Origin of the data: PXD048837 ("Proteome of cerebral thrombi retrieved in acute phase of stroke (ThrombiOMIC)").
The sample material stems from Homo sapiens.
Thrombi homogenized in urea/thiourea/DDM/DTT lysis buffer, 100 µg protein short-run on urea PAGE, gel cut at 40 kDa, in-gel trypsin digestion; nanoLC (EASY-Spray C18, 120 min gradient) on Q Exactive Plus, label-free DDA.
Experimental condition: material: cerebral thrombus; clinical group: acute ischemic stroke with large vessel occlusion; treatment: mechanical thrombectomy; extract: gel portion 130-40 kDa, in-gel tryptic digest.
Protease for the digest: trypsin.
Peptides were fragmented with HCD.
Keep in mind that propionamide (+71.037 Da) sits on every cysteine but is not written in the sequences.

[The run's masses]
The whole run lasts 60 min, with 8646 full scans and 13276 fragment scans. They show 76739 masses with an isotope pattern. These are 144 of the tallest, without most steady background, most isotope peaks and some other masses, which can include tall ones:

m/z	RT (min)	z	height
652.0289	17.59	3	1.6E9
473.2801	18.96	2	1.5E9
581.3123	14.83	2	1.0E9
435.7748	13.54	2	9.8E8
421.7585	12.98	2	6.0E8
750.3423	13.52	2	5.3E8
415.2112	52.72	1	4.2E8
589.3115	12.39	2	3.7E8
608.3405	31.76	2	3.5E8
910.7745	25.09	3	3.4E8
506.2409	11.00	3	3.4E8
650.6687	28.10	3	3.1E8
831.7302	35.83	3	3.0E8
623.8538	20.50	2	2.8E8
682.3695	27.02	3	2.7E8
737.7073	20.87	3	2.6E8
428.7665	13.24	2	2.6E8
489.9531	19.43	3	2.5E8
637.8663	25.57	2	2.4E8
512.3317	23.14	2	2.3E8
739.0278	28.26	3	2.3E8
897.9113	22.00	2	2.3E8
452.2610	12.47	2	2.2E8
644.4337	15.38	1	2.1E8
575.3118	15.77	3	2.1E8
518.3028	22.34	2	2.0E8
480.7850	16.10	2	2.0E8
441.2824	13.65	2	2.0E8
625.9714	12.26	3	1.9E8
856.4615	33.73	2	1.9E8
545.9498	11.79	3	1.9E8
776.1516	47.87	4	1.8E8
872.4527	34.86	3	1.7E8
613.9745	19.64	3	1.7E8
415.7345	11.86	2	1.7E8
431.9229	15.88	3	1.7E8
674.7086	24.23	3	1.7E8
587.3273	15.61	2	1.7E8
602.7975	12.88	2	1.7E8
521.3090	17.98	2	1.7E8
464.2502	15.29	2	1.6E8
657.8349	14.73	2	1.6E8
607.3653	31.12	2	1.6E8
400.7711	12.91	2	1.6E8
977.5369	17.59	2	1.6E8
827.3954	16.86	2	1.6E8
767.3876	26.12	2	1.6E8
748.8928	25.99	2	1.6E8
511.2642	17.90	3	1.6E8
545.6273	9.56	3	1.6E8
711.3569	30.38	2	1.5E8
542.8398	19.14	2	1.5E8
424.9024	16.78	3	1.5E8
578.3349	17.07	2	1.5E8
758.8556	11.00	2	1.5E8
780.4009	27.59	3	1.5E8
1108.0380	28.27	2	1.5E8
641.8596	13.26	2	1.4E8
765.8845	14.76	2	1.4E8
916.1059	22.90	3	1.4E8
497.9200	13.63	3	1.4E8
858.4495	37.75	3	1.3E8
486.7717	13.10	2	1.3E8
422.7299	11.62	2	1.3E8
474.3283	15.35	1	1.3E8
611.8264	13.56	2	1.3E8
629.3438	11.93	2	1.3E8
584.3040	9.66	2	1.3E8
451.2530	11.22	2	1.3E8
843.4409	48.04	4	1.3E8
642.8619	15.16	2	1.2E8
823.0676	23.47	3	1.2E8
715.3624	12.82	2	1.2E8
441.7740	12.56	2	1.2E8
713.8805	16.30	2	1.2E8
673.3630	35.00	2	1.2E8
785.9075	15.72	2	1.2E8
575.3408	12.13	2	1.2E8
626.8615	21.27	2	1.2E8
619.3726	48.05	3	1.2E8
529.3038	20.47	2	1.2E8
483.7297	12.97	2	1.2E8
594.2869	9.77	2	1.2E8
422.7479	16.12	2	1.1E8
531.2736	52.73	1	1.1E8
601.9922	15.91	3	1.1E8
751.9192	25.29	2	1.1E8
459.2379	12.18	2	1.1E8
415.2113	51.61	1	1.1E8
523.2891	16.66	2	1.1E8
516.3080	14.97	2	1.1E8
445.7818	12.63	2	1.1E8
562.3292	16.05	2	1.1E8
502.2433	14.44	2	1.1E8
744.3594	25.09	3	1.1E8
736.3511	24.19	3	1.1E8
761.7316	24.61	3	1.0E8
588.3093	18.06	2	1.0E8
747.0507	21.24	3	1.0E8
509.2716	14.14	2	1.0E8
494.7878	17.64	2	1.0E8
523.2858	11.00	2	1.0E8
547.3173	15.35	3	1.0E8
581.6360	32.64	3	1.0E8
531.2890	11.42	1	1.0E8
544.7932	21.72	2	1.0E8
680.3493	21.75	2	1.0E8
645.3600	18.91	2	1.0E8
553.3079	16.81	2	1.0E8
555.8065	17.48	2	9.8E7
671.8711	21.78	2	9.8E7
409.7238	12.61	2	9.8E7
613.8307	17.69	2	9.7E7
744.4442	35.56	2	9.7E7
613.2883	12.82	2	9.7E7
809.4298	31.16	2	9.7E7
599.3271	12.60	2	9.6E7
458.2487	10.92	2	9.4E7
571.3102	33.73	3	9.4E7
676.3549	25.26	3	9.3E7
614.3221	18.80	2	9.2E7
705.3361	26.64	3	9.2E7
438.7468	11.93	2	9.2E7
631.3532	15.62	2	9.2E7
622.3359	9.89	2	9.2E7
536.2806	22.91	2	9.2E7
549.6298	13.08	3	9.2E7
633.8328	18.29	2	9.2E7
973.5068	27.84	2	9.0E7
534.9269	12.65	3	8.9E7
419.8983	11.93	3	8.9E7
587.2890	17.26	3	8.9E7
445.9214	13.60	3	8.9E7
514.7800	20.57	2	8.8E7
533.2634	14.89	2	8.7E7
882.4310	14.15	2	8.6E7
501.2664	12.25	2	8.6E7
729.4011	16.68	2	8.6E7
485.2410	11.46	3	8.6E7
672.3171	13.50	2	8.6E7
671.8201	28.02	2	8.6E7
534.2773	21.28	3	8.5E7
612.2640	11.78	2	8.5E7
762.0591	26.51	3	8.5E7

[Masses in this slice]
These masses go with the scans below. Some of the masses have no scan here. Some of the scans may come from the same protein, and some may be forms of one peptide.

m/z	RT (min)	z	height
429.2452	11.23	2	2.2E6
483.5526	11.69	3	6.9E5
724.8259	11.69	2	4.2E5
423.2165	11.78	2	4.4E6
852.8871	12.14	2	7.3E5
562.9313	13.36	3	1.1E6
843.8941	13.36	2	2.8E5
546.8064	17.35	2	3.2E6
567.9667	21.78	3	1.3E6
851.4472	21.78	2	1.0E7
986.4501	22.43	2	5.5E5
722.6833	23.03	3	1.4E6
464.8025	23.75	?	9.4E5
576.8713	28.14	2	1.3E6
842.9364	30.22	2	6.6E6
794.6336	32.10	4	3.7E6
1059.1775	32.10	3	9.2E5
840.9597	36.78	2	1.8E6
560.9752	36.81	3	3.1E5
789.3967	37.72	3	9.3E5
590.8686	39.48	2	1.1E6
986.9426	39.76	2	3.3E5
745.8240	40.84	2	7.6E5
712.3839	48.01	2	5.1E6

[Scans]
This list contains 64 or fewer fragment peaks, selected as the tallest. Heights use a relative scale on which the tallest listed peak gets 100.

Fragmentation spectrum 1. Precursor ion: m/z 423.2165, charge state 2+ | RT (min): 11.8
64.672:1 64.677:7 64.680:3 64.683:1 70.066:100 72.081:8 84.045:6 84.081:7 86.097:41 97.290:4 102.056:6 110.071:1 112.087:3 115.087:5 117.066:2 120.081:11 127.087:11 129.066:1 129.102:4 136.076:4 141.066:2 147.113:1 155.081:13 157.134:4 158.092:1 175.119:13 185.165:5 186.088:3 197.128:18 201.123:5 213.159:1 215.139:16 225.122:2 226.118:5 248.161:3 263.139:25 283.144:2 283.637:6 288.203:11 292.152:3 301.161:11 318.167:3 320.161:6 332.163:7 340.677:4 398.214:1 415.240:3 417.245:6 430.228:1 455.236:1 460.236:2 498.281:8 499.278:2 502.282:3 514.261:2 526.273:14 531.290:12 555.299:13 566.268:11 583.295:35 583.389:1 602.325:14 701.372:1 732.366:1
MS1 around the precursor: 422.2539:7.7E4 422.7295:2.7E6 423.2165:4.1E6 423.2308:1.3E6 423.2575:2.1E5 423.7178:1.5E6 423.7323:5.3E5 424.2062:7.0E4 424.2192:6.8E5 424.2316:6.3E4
Fragment annotation: 263.14 y2, 320.16 y3, 701.37 y6, 301.16 b3, 398.21 b4, 526.27 b5, 583.30 b6, 292.15 b6++, 340.68 b7++, 566.27 b6-NH3, 283.14 b6-H2O++, 283.64 b6-NH3++, 332.16 b7-NH3++, 117.07 a2, 498.28 a5, 555.30 a6, 127.09 internal GP-CO, 155.08 internal GP, 158.09 internal QG-CO, 186.09 internal QG, 226.12 internal PQ, 70.07 Imm-P, 84.05 Imm-Q-NH3, 112.09 Imm-R-NH3, 120.08 Imm-F
Suggested sequence: GSRPQGPF (98%)
From: Matrix metalloproteinase-9 (MMP9, P14780)

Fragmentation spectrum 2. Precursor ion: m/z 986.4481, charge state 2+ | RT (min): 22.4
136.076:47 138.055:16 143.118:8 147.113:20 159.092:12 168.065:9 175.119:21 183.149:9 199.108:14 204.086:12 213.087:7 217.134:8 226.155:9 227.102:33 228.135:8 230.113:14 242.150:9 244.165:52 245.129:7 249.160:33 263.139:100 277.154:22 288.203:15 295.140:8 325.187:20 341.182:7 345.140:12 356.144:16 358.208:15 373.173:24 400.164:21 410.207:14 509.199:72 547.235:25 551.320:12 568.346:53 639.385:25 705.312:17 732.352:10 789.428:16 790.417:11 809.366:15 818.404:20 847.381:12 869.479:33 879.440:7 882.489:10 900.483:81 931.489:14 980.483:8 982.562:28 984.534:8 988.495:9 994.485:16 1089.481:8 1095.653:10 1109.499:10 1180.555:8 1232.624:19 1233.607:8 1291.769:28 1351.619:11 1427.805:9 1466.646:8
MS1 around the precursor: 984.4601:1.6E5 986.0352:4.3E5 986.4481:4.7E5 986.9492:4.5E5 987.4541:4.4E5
Fragment annotation: 263.14 y2, 410.21 y3, 809.37 y6, 994.49 y8, 1109.50 y9, 1180.56 y10, 1351.62 y12, 1466.65 y13, 277.15 b2, 245.13 y2-H2O, 249.16 a2, 345.14 internal TQD, 400.16 internal PCQ, 547.24 internal PCQF, 136.08 Imm-Y
Suggested sequence: LYTQDGNADGKPCQFPF (99%)
From: Matrix metalloproteinase-9 (MMP9, P14780)

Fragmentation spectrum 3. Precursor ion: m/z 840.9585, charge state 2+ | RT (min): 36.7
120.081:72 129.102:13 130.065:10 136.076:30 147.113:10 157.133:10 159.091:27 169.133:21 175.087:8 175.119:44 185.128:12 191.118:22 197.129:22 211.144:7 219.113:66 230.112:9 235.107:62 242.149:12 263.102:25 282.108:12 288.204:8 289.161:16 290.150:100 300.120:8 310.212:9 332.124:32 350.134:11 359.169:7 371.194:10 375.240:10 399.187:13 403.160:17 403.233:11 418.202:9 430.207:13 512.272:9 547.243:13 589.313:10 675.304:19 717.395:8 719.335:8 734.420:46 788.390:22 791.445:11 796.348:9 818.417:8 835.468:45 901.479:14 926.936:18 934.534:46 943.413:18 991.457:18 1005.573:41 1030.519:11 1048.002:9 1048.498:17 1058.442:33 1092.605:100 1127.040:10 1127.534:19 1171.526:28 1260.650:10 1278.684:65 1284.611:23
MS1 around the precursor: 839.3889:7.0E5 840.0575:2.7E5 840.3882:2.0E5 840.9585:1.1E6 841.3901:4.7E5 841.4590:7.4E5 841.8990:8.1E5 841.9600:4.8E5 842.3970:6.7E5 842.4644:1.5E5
Fragment annotation: 175.12 y1, 734.42 y6, 835.47 y7, 934.53 y8, 1005.57 y9, 1092.61 y10, 1278.68 y11, 219.11 b2, 290.15 b3, 403.23 b4, 589.31 b5, 717.40 y6-NH3, 191.12 a2, 375.24 a4, 157.13 internal AL-CO, 185.13 internal AL, 211.14 internal PL, 120.08 Imm-F, 159.09 Imm-W
Suggested sequence: AFALWSAVTPLTFTR (99%)
From: Matrix metalloproteinase-9 (MMP9, P14780)

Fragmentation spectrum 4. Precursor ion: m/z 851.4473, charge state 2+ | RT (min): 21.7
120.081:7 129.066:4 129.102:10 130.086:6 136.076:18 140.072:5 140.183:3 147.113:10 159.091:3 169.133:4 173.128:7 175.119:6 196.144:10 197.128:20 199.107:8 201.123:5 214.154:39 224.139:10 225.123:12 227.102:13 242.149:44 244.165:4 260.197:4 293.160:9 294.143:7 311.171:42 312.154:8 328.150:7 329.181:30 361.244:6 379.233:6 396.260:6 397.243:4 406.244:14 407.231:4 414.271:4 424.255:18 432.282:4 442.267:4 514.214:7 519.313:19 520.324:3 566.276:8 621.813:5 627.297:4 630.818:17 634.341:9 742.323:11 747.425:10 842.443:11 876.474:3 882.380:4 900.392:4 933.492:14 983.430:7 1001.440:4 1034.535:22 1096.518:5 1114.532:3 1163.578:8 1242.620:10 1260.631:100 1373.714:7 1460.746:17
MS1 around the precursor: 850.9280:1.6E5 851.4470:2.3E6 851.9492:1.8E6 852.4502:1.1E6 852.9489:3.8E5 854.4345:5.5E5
Fragment annotation: 147.11 y1, 260.20 y2, 361.24 y3, 432.28 y4, 519.31 y5, 634.34 y6, 747.43 y7, 876.47 y8, 933.49 y9, 1034.54 y10, 1163.58 y11, 1260.63 y12, 630.82 y12++, 1373.71 y13, 1460.75 y14, 242.15 b2, 329.18 b3, 442.27 b4, 129.10 y1-H2O, 130.09 y1-NH3, 414.27 y4-H2O, 1242.62 y12-H2O, 621.81 y12-H2O++, 224.14 b2-H2O, 225.12 b2-NH3, 311.17 b3-H2O, 312.15 b3-NH3, 424.26 b4-H2O, 214.15 a2, 842.44 prec-H2O++, 173.13 internal LS-CO, 199.11 internal PE-CO, 201.12 internal LS, 227.10 internal PE, 328.15 internal PET, 514.21 internal PETGE, 627.30 internal PETGEL
Suggested sequence: QLSLPETGELDSATLK (99%)
From: Matrix metalloproteinase-9 (MMP9, P14780)

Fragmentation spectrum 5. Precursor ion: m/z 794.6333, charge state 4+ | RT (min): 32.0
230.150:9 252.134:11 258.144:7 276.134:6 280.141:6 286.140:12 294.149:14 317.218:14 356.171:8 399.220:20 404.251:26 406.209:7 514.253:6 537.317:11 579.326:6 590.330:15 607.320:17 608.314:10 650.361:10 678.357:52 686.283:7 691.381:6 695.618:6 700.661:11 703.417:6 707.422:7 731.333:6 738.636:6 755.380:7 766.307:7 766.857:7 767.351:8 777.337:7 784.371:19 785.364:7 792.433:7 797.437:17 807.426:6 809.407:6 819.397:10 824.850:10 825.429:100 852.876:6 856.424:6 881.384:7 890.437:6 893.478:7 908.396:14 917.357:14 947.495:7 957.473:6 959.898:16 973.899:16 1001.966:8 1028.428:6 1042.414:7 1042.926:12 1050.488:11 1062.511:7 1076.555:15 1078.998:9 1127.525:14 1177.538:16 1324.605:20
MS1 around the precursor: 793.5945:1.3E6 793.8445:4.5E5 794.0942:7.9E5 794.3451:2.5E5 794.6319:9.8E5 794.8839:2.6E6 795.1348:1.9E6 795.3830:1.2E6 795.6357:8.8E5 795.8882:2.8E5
Fragment annotation: 317.22 y3, 404.25 y4, 590.33 y5, 703.42 y6, 1062.51 y9, 1177.54 y10, 1324.61 y11, 731.33 y12++, 766.86 y13++, 852.88 y15++, 1001.97 y18++, 1050.49 y19++, 700.66 y19+++, 1079.00 y20++, 1127.53 y21++, 784.37 y22+++, 286.14 b3, 399.22 b4, 607.32 b6, 678.36 b7, 825.43 b8, 1076.56 b11, 908.40 y16-NH3++, 258.14 a3, 579.33 a6, 650.36 a7, 797.44 a8, 252.13 internal PPG, 280.14 internal AHA, 356.17 internal HAF, 406.21 internal PPGPG, 767.35 y13++ M+1
Suggested sequence: DGLLAHAFPPGPGIQGDAHFDDDELWSLGK (99%)
From: Matrix metalloproteinase-9 (MMP9, P14780)

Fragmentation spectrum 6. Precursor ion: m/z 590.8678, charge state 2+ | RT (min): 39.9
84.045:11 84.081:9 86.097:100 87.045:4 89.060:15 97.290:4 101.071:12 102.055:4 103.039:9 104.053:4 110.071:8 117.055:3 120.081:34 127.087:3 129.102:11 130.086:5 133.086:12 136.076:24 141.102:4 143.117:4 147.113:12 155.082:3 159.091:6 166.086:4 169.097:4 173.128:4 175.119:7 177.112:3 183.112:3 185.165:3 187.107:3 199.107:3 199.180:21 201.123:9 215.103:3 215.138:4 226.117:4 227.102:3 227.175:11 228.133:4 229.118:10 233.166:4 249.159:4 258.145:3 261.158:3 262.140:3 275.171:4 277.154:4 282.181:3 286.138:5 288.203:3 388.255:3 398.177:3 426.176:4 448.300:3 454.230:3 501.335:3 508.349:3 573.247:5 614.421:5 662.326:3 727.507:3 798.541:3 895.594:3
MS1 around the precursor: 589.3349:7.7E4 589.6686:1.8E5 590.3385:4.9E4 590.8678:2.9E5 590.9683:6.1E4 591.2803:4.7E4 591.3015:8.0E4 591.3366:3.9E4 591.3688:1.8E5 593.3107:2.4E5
Fragment annotation: 147.11 y1, 275.17 y2, 388.26 y3, 501.34 y4, 614.42 y5, 727.51 y6, 798.54 y7, 895.59 y8, 448.30 y8++, 229.12 b2, 286.14 b3, 454.23 b5, 129.10 y1-H2O, 130.09 y1-NH3, 201.12 a2, 258.15 a3, 226.12 internal GPA, 282.18 internal PAL, 508.35 internal PALLL, 84.05 Imm-Q-NH3, 84.08 Imm-K-NH3, 86.10 Imm-L/I, 101.07 Imm-Q
Suggested sequence: (fo)-SLGPALLLLQK (70%) or S(fo)LGPALLLLQK (15%) or something else (15%)
Too few site-determining ions to place the modification firmly.
From: Matrix metalloproteinase-9 (MMP9, P14780)

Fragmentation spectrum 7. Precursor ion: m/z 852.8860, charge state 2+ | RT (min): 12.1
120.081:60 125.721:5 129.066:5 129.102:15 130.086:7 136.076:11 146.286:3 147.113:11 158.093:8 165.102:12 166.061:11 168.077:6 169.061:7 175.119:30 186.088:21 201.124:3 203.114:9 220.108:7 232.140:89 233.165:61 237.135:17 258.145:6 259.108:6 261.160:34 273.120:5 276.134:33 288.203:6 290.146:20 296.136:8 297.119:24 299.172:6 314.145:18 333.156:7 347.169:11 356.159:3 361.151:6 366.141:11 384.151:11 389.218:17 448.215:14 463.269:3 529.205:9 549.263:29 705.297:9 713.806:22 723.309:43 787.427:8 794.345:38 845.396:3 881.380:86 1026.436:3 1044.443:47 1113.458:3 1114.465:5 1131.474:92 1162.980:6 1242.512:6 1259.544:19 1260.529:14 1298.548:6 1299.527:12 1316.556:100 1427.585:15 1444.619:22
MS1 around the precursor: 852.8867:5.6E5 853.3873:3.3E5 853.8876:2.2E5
Fragment annotation: 175.12 y1, 232.14 y2, 347.17 y3, 448.22 y4, 549.26 y5, 723.31 y6, 794.35 y7, 881.38 y8, 1044.44 y9, 1131.47 y10, 1259.54 y11, 1316.56 y12, 1444.62 y13, 261.16 b2, 389.22 b3, 158.09 y1-NH3, 705.30 y6-H2O, 1026.44 y9-H2O, 1113.46 y10-H2O, 1242.51 y11-NH3, 1298.55 y12-H2O, 1299.53 y12-NH3, 1427.59 y13-NH3, 713.81 y13-H2O++, 233.17 a2, 186.09 internal QG, 273.12 internal GQS, 276.13 internal FQ, 314.15 internal QGQ, 333.16 internal FQG, 120.08 Imm-F, 136.08 Imm-Y
Suggested sequence: IFQGQSYSACTTDGR (99%)
From: Matrix metalloproteinase-9 (MMP9, P14780)

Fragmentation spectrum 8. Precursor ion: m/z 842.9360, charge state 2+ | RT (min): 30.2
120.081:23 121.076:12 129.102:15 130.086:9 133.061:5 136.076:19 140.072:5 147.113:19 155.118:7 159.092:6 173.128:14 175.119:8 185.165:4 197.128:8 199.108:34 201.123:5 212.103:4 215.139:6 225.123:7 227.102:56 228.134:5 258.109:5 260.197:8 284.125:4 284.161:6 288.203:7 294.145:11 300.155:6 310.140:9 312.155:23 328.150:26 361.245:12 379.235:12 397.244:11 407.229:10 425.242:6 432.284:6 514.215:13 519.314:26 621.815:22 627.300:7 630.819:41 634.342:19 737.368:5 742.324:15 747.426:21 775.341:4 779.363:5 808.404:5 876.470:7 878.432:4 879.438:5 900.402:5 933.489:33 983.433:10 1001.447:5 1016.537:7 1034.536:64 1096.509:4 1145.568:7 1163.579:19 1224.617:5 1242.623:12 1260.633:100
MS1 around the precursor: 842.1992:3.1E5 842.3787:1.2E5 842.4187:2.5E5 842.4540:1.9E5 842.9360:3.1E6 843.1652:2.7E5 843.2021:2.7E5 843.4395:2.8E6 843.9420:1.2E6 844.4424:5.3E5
Relative to scan 4, the neutral mass is about 17.02 Da lighter. Recurring here: scan 4's y6, y7, y8, y9, y10, y11, y12 and y12++. Shifted by that mass: scan 4's b2 to 225.12, b3 to 312.16, b4 to 425.24.
Fragment annotation: 147.11 y1, 260.20 y2, 361.25 y3, 432.28 y4, 519.31 y5, 634.34 y6, 747.43 y7, 876.47 y8, 933.49 y9, 1034.54 y10, 1163.58 y11, 1260.63 y12, 630.82 y12++, 225.12 b2, 312.16 b3, 425.24 b4, 129.10 y1-H2O, 130.09 y1-NH3, 1145.57 y11-H2O, 1242.62 y12-H2O, 621.82 y12-H2O++, 294.15 b3-H2O, 407.23 b4-H2O, 197.13 a2, 284.16 a3, 397.24 a4, 173.13 internal LS-CO, 199.11 internal PE-CO, 201.12 internal LS, 215.14 internal TL, 227.10 internal PE, 300.16 internal GEL, 310.14 internal PET-H2O, 328.15 internal PET, 514.22 internal PETGE, 627.30 internal PETGEL
Suggested sequence: (pyro)-QLSLPETGELDSATLK (99%)
From: Matrix metalloproteinase-9 (MMP9, P14780)

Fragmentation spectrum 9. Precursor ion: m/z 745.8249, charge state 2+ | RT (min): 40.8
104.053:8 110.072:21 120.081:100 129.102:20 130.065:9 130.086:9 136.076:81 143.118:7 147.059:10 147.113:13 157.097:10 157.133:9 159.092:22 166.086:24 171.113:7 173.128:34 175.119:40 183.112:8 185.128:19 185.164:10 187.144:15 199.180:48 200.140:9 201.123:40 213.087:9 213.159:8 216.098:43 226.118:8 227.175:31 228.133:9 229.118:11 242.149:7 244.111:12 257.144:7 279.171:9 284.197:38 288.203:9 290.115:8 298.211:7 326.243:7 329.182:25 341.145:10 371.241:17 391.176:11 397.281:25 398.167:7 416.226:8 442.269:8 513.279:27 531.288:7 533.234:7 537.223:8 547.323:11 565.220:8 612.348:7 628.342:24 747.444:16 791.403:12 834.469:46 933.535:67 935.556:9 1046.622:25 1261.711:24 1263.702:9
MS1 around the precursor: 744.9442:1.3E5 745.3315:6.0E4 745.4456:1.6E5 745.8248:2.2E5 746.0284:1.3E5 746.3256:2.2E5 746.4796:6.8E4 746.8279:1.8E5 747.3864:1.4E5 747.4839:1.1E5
Fragment annotation: 166.09 y1, 279.17 y2, 244.11 b2, 391.18 b3, 565.22 b4, 341.15 internal PDQ, 398.17 internal PDQG, 120.08 Imm-F, 136.08 Imm-Y, 159.09 Imm-W
Suggested sequence: WGFCPDQGYSLF (60%) or something else (40%)
From: Matrix metalloproteinase-9 (MMP9, P14780) (or a close relative), if the peptide is right

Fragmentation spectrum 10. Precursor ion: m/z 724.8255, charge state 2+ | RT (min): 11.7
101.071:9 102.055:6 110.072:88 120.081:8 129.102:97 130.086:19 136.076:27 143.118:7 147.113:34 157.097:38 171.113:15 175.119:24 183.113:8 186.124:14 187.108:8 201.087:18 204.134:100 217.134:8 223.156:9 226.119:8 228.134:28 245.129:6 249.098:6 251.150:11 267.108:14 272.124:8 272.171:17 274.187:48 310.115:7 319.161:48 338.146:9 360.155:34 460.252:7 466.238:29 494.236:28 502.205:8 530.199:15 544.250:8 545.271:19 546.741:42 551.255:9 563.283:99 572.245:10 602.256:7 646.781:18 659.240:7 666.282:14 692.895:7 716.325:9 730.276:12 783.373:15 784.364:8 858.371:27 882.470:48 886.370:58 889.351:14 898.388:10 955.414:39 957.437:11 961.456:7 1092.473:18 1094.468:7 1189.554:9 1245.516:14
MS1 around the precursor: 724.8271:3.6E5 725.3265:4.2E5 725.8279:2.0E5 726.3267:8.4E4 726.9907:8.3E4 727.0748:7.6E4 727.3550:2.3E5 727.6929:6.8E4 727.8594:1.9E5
Fragment annotation: 147.11 y1, 204.13 y2, 319.16 y3, 563.28 y5, 783.37 y7, 898.39 y8, 955.41 y9, 1092.47 y10, 546.74 y10++, 646.78 y12++, 157.10 b2, 228.13 b3, 494.24 b5, 551.26 b6, 666.28 b7, 886.37 b9, 1245.52 b12, 130.09 y1-NH3, 186.12 y2-H2O, 187.11 y2-NH3, 545.27 y5-H2O, 602.26 y11-H2O++, 129.10 a2, 466.24 a5, 858.37 a9, 143.12 internal VA-CO, 171.11 internal VA, 201.09 internal AE, 217.13 internal PF-CO, 245.13 internal PF, 249.10 internal EH-H2O, 267.11 internal EH, 310.12 internal HGD, 338.15 internal AEH, 360.16 internal PFD, 102.06 Imm-E, 110.07 Imm-H, 120.08 Imm-F, 136.08 Imm-Y
Suggested sequence: GVAEHGDGYPFDGK (99%)
From: Matrix metalloproteinase-9 (MMP9, P14780)

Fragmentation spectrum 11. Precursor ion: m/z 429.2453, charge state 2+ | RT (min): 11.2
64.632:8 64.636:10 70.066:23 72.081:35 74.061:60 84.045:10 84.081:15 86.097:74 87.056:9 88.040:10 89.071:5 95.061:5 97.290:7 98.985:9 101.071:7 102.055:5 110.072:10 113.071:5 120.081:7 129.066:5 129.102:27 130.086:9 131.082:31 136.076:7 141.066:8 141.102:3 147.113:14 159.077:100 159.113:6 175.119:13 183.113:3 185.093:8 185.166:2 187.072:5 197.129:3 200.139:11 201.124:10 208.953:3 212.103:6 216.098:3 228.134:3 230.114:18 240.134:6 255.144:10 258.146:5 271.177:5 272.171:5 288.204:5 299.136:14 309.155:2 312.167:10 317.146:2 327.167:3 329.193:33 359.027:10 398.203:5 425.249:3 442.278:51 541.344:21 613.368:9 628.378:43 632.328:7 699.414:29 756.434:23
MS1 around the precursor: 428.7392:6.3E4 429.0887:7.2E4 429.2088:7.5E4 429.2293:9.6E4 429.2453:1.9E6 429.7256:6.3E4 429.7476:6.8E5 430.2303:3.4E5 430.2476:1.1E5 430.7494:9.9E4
Fragment annotation: 175.12 y1, 272.17 y2, 329.19 y3, 442.28 y4, 541.34 y5, 271.18 y5++, 628.38 y6, 699.41 y7, 756.43 y8, 159.08 b2, 230.11 b3, 317.15 b4, 255.14 y2-NH3, 312.17 y3-NH3, 425.25 y4-NH3, 141.07 b2-H2O, 212.10 b3-H2O, 299.14 b4-H2O, 398.20 b5-H2O, 74.06 a1, 131.08 a2, 101.07 internal GA-CO, 129.07 internal GA, 216.10 internal GAS, 240.13 internal ASV-H2O, 258.15 internal ASV, 70.07 Imm-P, 72.08 Imm-V, 86.10 Imm-L/I
Suggested sequence: TGASVLGPR (99%)
From: Matrix metalloproteinase-9 (MMP9, P14780)

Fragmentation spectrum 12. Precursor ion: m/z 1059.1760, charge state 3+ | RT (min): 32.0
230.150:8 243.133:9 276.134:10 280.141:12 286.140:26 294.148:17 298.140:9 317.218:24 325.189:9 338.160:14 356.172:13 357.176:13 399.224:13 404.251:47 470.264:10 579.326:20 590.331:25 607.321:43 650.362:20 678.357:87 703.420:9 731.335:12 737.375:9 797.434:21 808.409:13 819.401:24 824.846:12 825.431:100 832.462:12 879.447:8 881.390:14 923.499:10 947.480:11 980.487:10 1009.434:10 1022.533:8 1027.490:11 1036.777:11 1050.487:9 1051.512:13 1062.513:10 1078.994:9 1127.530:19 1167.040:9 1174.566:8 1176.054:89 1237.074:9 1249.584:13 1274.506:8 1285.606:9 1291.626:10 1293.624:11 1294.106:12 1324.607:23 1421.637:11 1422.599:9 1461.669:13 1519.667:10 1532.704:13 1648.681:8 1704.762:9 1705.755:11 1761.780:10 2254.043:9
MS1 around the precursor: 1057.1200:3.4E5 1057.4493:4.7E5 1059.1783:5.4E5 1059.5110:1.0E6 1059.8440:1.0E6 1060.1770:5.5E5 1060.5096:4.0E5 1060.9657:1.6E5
The same neutral mass as scan 5, in a different charge state and at about the same time. The peaks in common include scan 5's y5, y6, y9, y11, y12++, y19++, y20++ and y21++.
Fragment annotation: 317.22 y3, 404.25 y4, 590.33 y5, 703.42 y6, 832.46 y7, 947.48 y8, 1062.51 y9, 1324.61 y11, 1461.67 y12, 731.34 y12++, 1532.70 y13, 1704.76 y15, 1050.49 y19++, 1078.99 y20++, 2254.04 y21, 1127.53 y21++, 1176.05 y22++, 1249.58 y23++, 286.14 b3, 399.22 b4, 470.26 b5, 607.32 b6, 678.36 b7, 825.43 b8, 1237.07 b24++, 1167.04 y22-H2O++, 1421.64 b27-NH3++, 579.33 a6, 650.36 a7, 797.43 a8, 243.13 internal EL, 280.14 internal AHA, 325.19 internal GPGI, 356.17 internal HAF, 1705.76 y15 M+1
Suggested sequence: DGLLAHAFPPGPGIQGDAHFDDDELWSLGK (99%)
From: Matrix metalloproteinase-9 (MMP9, P14780)

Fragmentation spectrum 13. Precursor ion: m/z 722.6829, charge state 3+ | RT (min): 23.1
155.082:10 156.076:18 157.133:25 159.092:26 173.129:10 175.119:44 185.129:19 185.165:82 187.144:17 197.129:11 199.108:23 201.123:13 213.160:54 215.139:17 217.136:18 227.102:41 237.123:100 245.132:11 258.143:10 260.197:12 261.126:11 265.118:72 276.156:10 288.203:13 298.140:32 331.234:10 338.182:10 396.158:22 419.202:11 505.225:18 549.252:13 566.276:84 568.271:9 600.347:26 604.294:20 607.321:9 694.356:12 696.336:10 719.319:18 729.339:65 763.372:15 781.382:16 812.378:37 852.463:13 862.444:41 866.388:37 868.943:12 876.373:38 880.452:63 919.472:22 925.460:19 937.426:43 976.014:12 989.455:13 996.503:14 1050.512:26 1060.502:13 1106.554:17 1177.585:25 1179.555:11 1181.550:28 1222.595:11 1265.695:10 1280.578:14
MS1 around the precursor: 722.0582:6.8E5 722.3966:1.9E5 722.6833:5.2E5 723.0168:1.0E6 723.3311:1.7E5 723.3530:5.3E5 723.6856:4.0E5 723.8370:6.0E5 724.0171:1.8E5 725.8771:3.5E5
Fragment annotation: 175.12 y1, 338.18 y2, 566.28 y4, 729.34 y5, 876.37 y6, 989.46 y7, 1060.50 y8, 185.13 b2, 607.32 b6, 694.36 b7, 781.38 b8, 880.45 b9, 1106.55 b11, 1177.59 b12, 549.25 y4-NH3, 812.38 y6-CH4SO, 925.46 y7-CH4SO, 996.50 y8-CH4SO, 1222.60 y10-CH4SO, 763.37 b8-H2O, 862.44 b9-H2O, 157.13 a2, 852.46 a9, 298.14 internal PEA
Suggested sequence: ALGLDHSSVPEALM(ox)YPMYR (99%)
From: Matrix metalloproteinase-9 (MMP9, P14780)

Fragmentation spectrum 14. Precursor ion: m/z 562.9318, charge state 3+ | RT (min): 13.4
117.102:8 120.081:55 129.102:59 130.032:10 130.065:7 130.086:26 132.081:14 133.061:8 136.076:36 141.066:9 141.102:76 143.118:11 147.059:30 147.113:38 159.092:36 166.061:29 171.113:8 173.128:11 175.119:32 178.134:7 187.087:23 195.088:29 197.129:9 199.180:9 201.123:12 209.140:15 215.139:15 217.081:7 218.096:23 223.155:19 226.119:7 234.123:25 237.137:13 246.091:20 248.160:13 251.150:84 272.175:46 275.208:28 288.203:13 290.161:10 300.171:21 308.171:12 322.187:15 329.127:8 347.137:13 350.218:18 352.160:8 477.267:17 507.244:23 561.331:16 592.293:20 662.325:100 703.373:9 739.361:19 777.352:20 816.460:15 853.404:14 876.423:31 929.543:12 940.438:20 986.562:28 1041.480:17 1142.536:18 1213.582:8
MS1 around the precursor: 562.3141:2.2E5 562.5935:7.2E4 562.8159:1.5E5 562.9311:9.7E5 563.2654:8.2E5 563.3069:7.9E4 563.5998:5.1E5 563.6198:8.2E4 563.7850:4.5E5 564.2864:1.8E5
Fragment annotation: 147.11 y1, 275.21 y2, 477.27 y4, 592.29 y5, 739.36 y6, 853.40 y7, 940.44 y8, 1041.48 y9, 1142.54 y10, 1213.58 y11, 300.17 b2, 129.10 y1-H2O, 130.09 y1-NH3, 272.18 a2, 329.13 internal CAT-H2O, 347.14 internal CAT, 120.08 Imm-F, 159.09 Imm-W
Suggested sequence: LWCATTSNFDSDKK (99%)
From: Matrix metalloproteinase-9 (MMP9, P14780)
Probably mixed in: HGLLESAVAAR (2+), giving 175.12 y1, 195.09 b2, 308.17 b3, 703.37 y7, 816.46 y8, 929.54 y9, 986.56 y10

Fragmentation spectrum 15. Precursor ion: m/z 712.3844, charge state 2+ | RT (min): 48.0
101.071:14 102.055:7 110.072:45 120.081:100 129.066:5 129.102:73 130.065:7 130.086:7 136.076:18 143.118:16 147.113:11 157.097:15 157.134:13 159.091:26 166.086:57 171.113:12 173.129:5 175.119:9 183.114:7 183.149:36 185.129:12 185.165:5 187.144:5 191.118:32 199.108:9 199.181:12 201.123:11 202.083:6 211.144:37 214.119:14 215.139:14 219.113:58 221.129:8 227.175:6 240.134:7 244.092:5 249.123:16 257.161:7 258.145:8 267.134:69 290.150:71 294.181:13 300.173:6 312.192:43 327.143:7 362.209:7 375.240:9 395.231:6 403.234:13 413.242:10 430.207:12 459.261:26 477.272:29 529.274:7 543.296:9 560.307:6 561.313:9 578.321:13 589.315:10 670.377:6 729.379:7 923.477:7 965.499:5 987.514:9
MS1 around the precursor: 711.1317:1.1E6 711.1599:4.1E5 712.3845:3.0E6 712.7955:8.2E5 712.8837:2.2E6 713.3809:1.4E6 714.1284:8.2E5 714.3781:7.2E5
Against scan 3, the neutral mass is about 257.15 Da lighter. The peaks in common include that scan's b2, b3, b4 and b5. Shifted by that mass: that scan's y6 to 477.27 (y4 here), y7 to 578.32 (y5 here).
Fragment annotation: 166.09 y1, 267.13 y2, 477.27 y4, 578.32 y5, 219.11 b2, 290.15 b3, 403.23 b4, 589.32 b5, 249.12 y2-H2O, 362.21 y3-H2O, 459.26 y4-H2O, 560.31 y5-H2O, 729.38 b7-H2O, 191.12 a2, 375.24 a4, 143.12 internal AV-CO, 157.13 internal AL-CO, 171.11 internal AV, 173.13 internal VT-CO, 183.11 internal VT-H2O, 183.15 internal PL-CO, 185.13 internal AL, 187.14 internal LT-CO, 199.11 internal TP, 201.12 internal VT, 211.14 internal PL, 215.14 internal LT, 240.13 internal SAV-H2O, 258.15 internal SAV, 294.18 internal TPL-H2O, 300.17 internal LW, 312.19 internal TPL, 413.24 internal TPLT, 120.08 Imm-F, 159.09 Imm-W
Suggested sequence: AFALWSAVTPLTF (99%)
From: Matrix metalloproteinase-9 (MMP9, P14780)

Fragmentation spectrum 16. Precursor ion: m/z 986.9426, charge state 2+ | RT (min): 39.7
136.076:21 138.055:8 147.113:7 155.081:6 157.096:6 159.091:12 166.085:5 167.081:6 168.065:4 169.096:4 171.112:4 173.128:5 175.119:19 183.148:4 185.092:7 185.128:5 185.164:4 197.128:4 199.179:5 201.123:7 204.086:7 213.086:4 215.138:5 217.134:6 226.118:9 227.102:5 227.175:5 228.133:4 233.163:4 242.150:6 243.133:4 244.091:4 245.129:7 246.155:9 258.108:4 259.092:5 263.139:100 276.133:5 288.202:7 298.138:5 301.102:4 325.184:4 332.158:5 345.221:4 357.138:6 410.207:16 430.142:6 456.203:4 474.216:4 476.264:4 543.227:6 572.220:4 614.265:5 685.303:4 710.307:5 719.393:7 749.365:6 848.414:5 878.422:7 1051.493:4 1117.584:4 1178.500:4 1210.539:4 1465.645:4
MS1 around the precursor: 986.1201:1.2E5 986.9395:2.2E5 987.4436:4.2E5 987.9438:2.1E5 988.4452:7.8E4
Fragment annotation: 166.09 y1, 263.14 y2, 410.21 y3, 474.22 b5, 245.13 y2-H2O, 357.14 b4-H2O, 456.20 b5-H2O, 258.11 internal AGE
Suggested sequence: ADSTVMGGNSAGELCVFPF (60%) or something else (40%)
From: Matrix metalloproteinase-9 (MMP9, P14780), if the peptide is right

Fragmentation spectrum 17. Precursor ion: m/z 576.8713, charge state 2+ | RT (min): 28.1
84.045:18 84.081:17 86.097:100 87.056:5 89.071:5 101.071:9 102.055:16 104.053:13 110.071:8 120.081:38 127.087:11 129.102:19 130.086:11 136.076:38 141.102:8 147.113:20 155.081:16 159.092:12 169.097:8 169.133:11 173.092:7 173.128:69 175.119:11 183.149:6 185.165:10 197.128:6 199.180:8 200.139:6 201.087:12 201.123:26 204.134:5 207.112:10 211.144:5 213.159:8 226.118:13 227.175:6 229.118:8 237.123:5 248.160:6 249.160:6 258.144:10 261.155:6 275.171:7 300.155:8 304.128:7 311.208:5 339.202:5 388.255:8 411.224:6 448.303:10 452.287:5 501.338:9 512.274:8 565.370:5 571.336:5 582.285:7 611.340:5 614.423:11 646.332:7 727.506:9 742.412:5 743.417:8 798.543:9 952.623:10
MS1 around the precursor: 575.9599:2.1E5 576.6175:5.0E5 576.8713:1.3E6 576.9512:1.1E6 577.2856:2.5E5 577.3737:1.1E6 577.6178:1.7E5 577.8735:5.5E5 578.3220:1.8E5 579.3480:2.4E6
Fragment annotation: 147.11 y1, 275.17 y2, 388.26 y3, 501.34 y4, 614.42 y5, 727.51 y6, 798.54 y7, 448.30 y8++, 952.62 y9, 201.12 b2, 258.14 b3, 129.10 y1-H2O, 130.09 y1-NH3, 173.13 a2, 226.12 internal GPA, 339.20 internal LGPA, 84.05 Imm-Q-NH3, 84.08 Imm-K-NH3, 86.10 Imm-L/I, 101.07 Imm-Q
Suggested sequence: SLGPALLLLQK (99%)
From: Matrix metalloproteinase-9 (MMP9, P14780)

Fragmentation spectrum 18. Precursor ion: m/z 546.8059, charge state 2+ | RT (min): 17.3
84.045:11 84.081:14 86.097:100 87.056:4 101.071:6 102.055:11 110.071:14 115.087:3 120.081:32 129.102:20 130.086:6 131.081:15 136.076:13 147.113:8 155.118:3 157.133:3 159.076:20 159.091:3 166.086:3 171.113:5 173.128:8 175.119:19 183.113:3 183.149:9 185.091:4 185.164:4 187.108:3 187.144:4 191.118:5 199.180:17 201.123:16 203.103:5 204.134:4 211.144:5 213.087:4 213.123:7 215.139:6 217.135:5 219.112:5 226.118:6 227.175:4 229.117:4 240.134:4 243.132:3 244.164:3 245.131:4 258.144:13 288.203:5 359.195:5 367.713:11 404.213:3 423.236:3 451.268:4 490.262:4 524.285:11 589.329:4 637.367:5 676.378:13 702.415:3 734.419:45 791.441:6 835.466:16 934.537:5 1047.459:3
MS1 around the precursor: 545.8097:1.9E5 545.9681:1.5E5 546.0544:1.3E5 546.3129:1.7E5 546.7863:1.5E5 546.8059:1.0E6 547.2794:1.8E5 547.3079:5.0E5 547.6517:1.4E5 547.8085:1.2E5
Relative to scan 3, the neutral mass is about 588.31 Da lighter. The peaks in common include that scan's y1, y6, y7 and y8.
Fragment annotation: 175.12 y1, 423.24 y3, 524.29 y4, 637.37 y5, 734.42 y6, 367.71 y6++, 835.47 y7, 934.54 y8, 159.08 b2, 258.14 b3, 359.20 b4, 240.13 b3-H2O, 131.08 a2, 171.11 internal AV, 173.13 internal VT-CO, 183.11 internal VT-H2O, 183.15 internal PL-CO, 187.14 internal LT-CO, 201.12 internal VT, 211.14 internal PL, 215.14 internal LT, 86.10 Imm-L/I, 120.08 Imm-F
Suggested sequence: SAVTPLTFTR (99%)
From: Matrix metalloproteinase-9 (MMP9, P14780)

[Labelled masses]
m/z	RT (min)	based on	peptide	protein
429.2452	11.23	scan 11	TGASVLGPR	MMP9
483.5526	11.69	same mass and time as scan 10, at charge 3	GVAEHGDGYPFDGK	MMP9
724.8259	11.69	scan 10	GVAEHGDGYPFDGK	MMP9
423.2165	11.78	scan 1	GSRPQGPF	MMP9
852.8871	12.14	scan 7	IFQGQSYSACTTDGR	MMP9
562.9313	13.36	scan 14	LWCATTSNFDSDKK	MMP9
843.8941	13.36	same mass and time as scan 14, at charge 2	LWCATTSNFDSDKK	MMP9
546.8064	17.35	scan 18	SAVTPLTFTR	MMP9
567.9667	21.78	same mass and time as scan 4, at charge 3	QLSLPETGELDSATLK	MMP9
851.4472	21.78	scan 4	QLSLPETGELDSATLK	MMP9
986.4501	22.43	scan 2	LYTQDGNADGKPCQFPF	MMP9
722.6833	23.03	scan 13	ALGLDHSSVPEALM(ox)YPMYR	MMP9
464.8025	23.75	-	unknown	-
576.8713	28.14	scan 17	SLGPALLLLQK	MMP9
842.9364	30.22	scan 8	(pyro)-QLSLPETGELDSATLK	MMP9
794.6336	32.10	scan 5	DGLLAHAFPPGPGIQGDAHFDDDELWSLGK	MMP9
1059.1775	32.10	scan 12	DGLLAHAFPPGPGIQGDAHFDDDELWSLGK	MMP9
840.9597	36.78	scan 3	AFALWSAVTPLTFTR	MMP9
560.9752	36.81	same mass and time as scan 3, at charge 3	AFALWSAVTPLTFTR	MMP9
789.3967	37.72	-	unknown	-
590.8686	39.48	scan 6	(fo)-SLGPALLLLQK (site uncertain)	MMP9
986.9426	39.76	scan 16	ADSTVMGGNSAGELCVFPF (uncertain)	MMP9, if the peptide is right
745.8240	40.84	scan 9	WGFCPDQGYSLF (uncertain)	MMP9 (or a close relative), if the peptide is right
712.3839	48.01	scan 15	AFALWSAVTPLTF	MMP9

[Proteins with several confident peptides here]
- Scans 1, 2, 3, 4, 5, 6, 7, 8, 10, 11, 12, 13, 14, 15, 17 and 18: 13 peptides of Matrix metalloproteinase-9 (MMP9, P14780). These scans cover residues 66-92, 144-158, 171-214, 276-307, 371-384, 406-424, 547-554 and 591-599 of its 707 residues. Scans 9 and 16 may belong here too.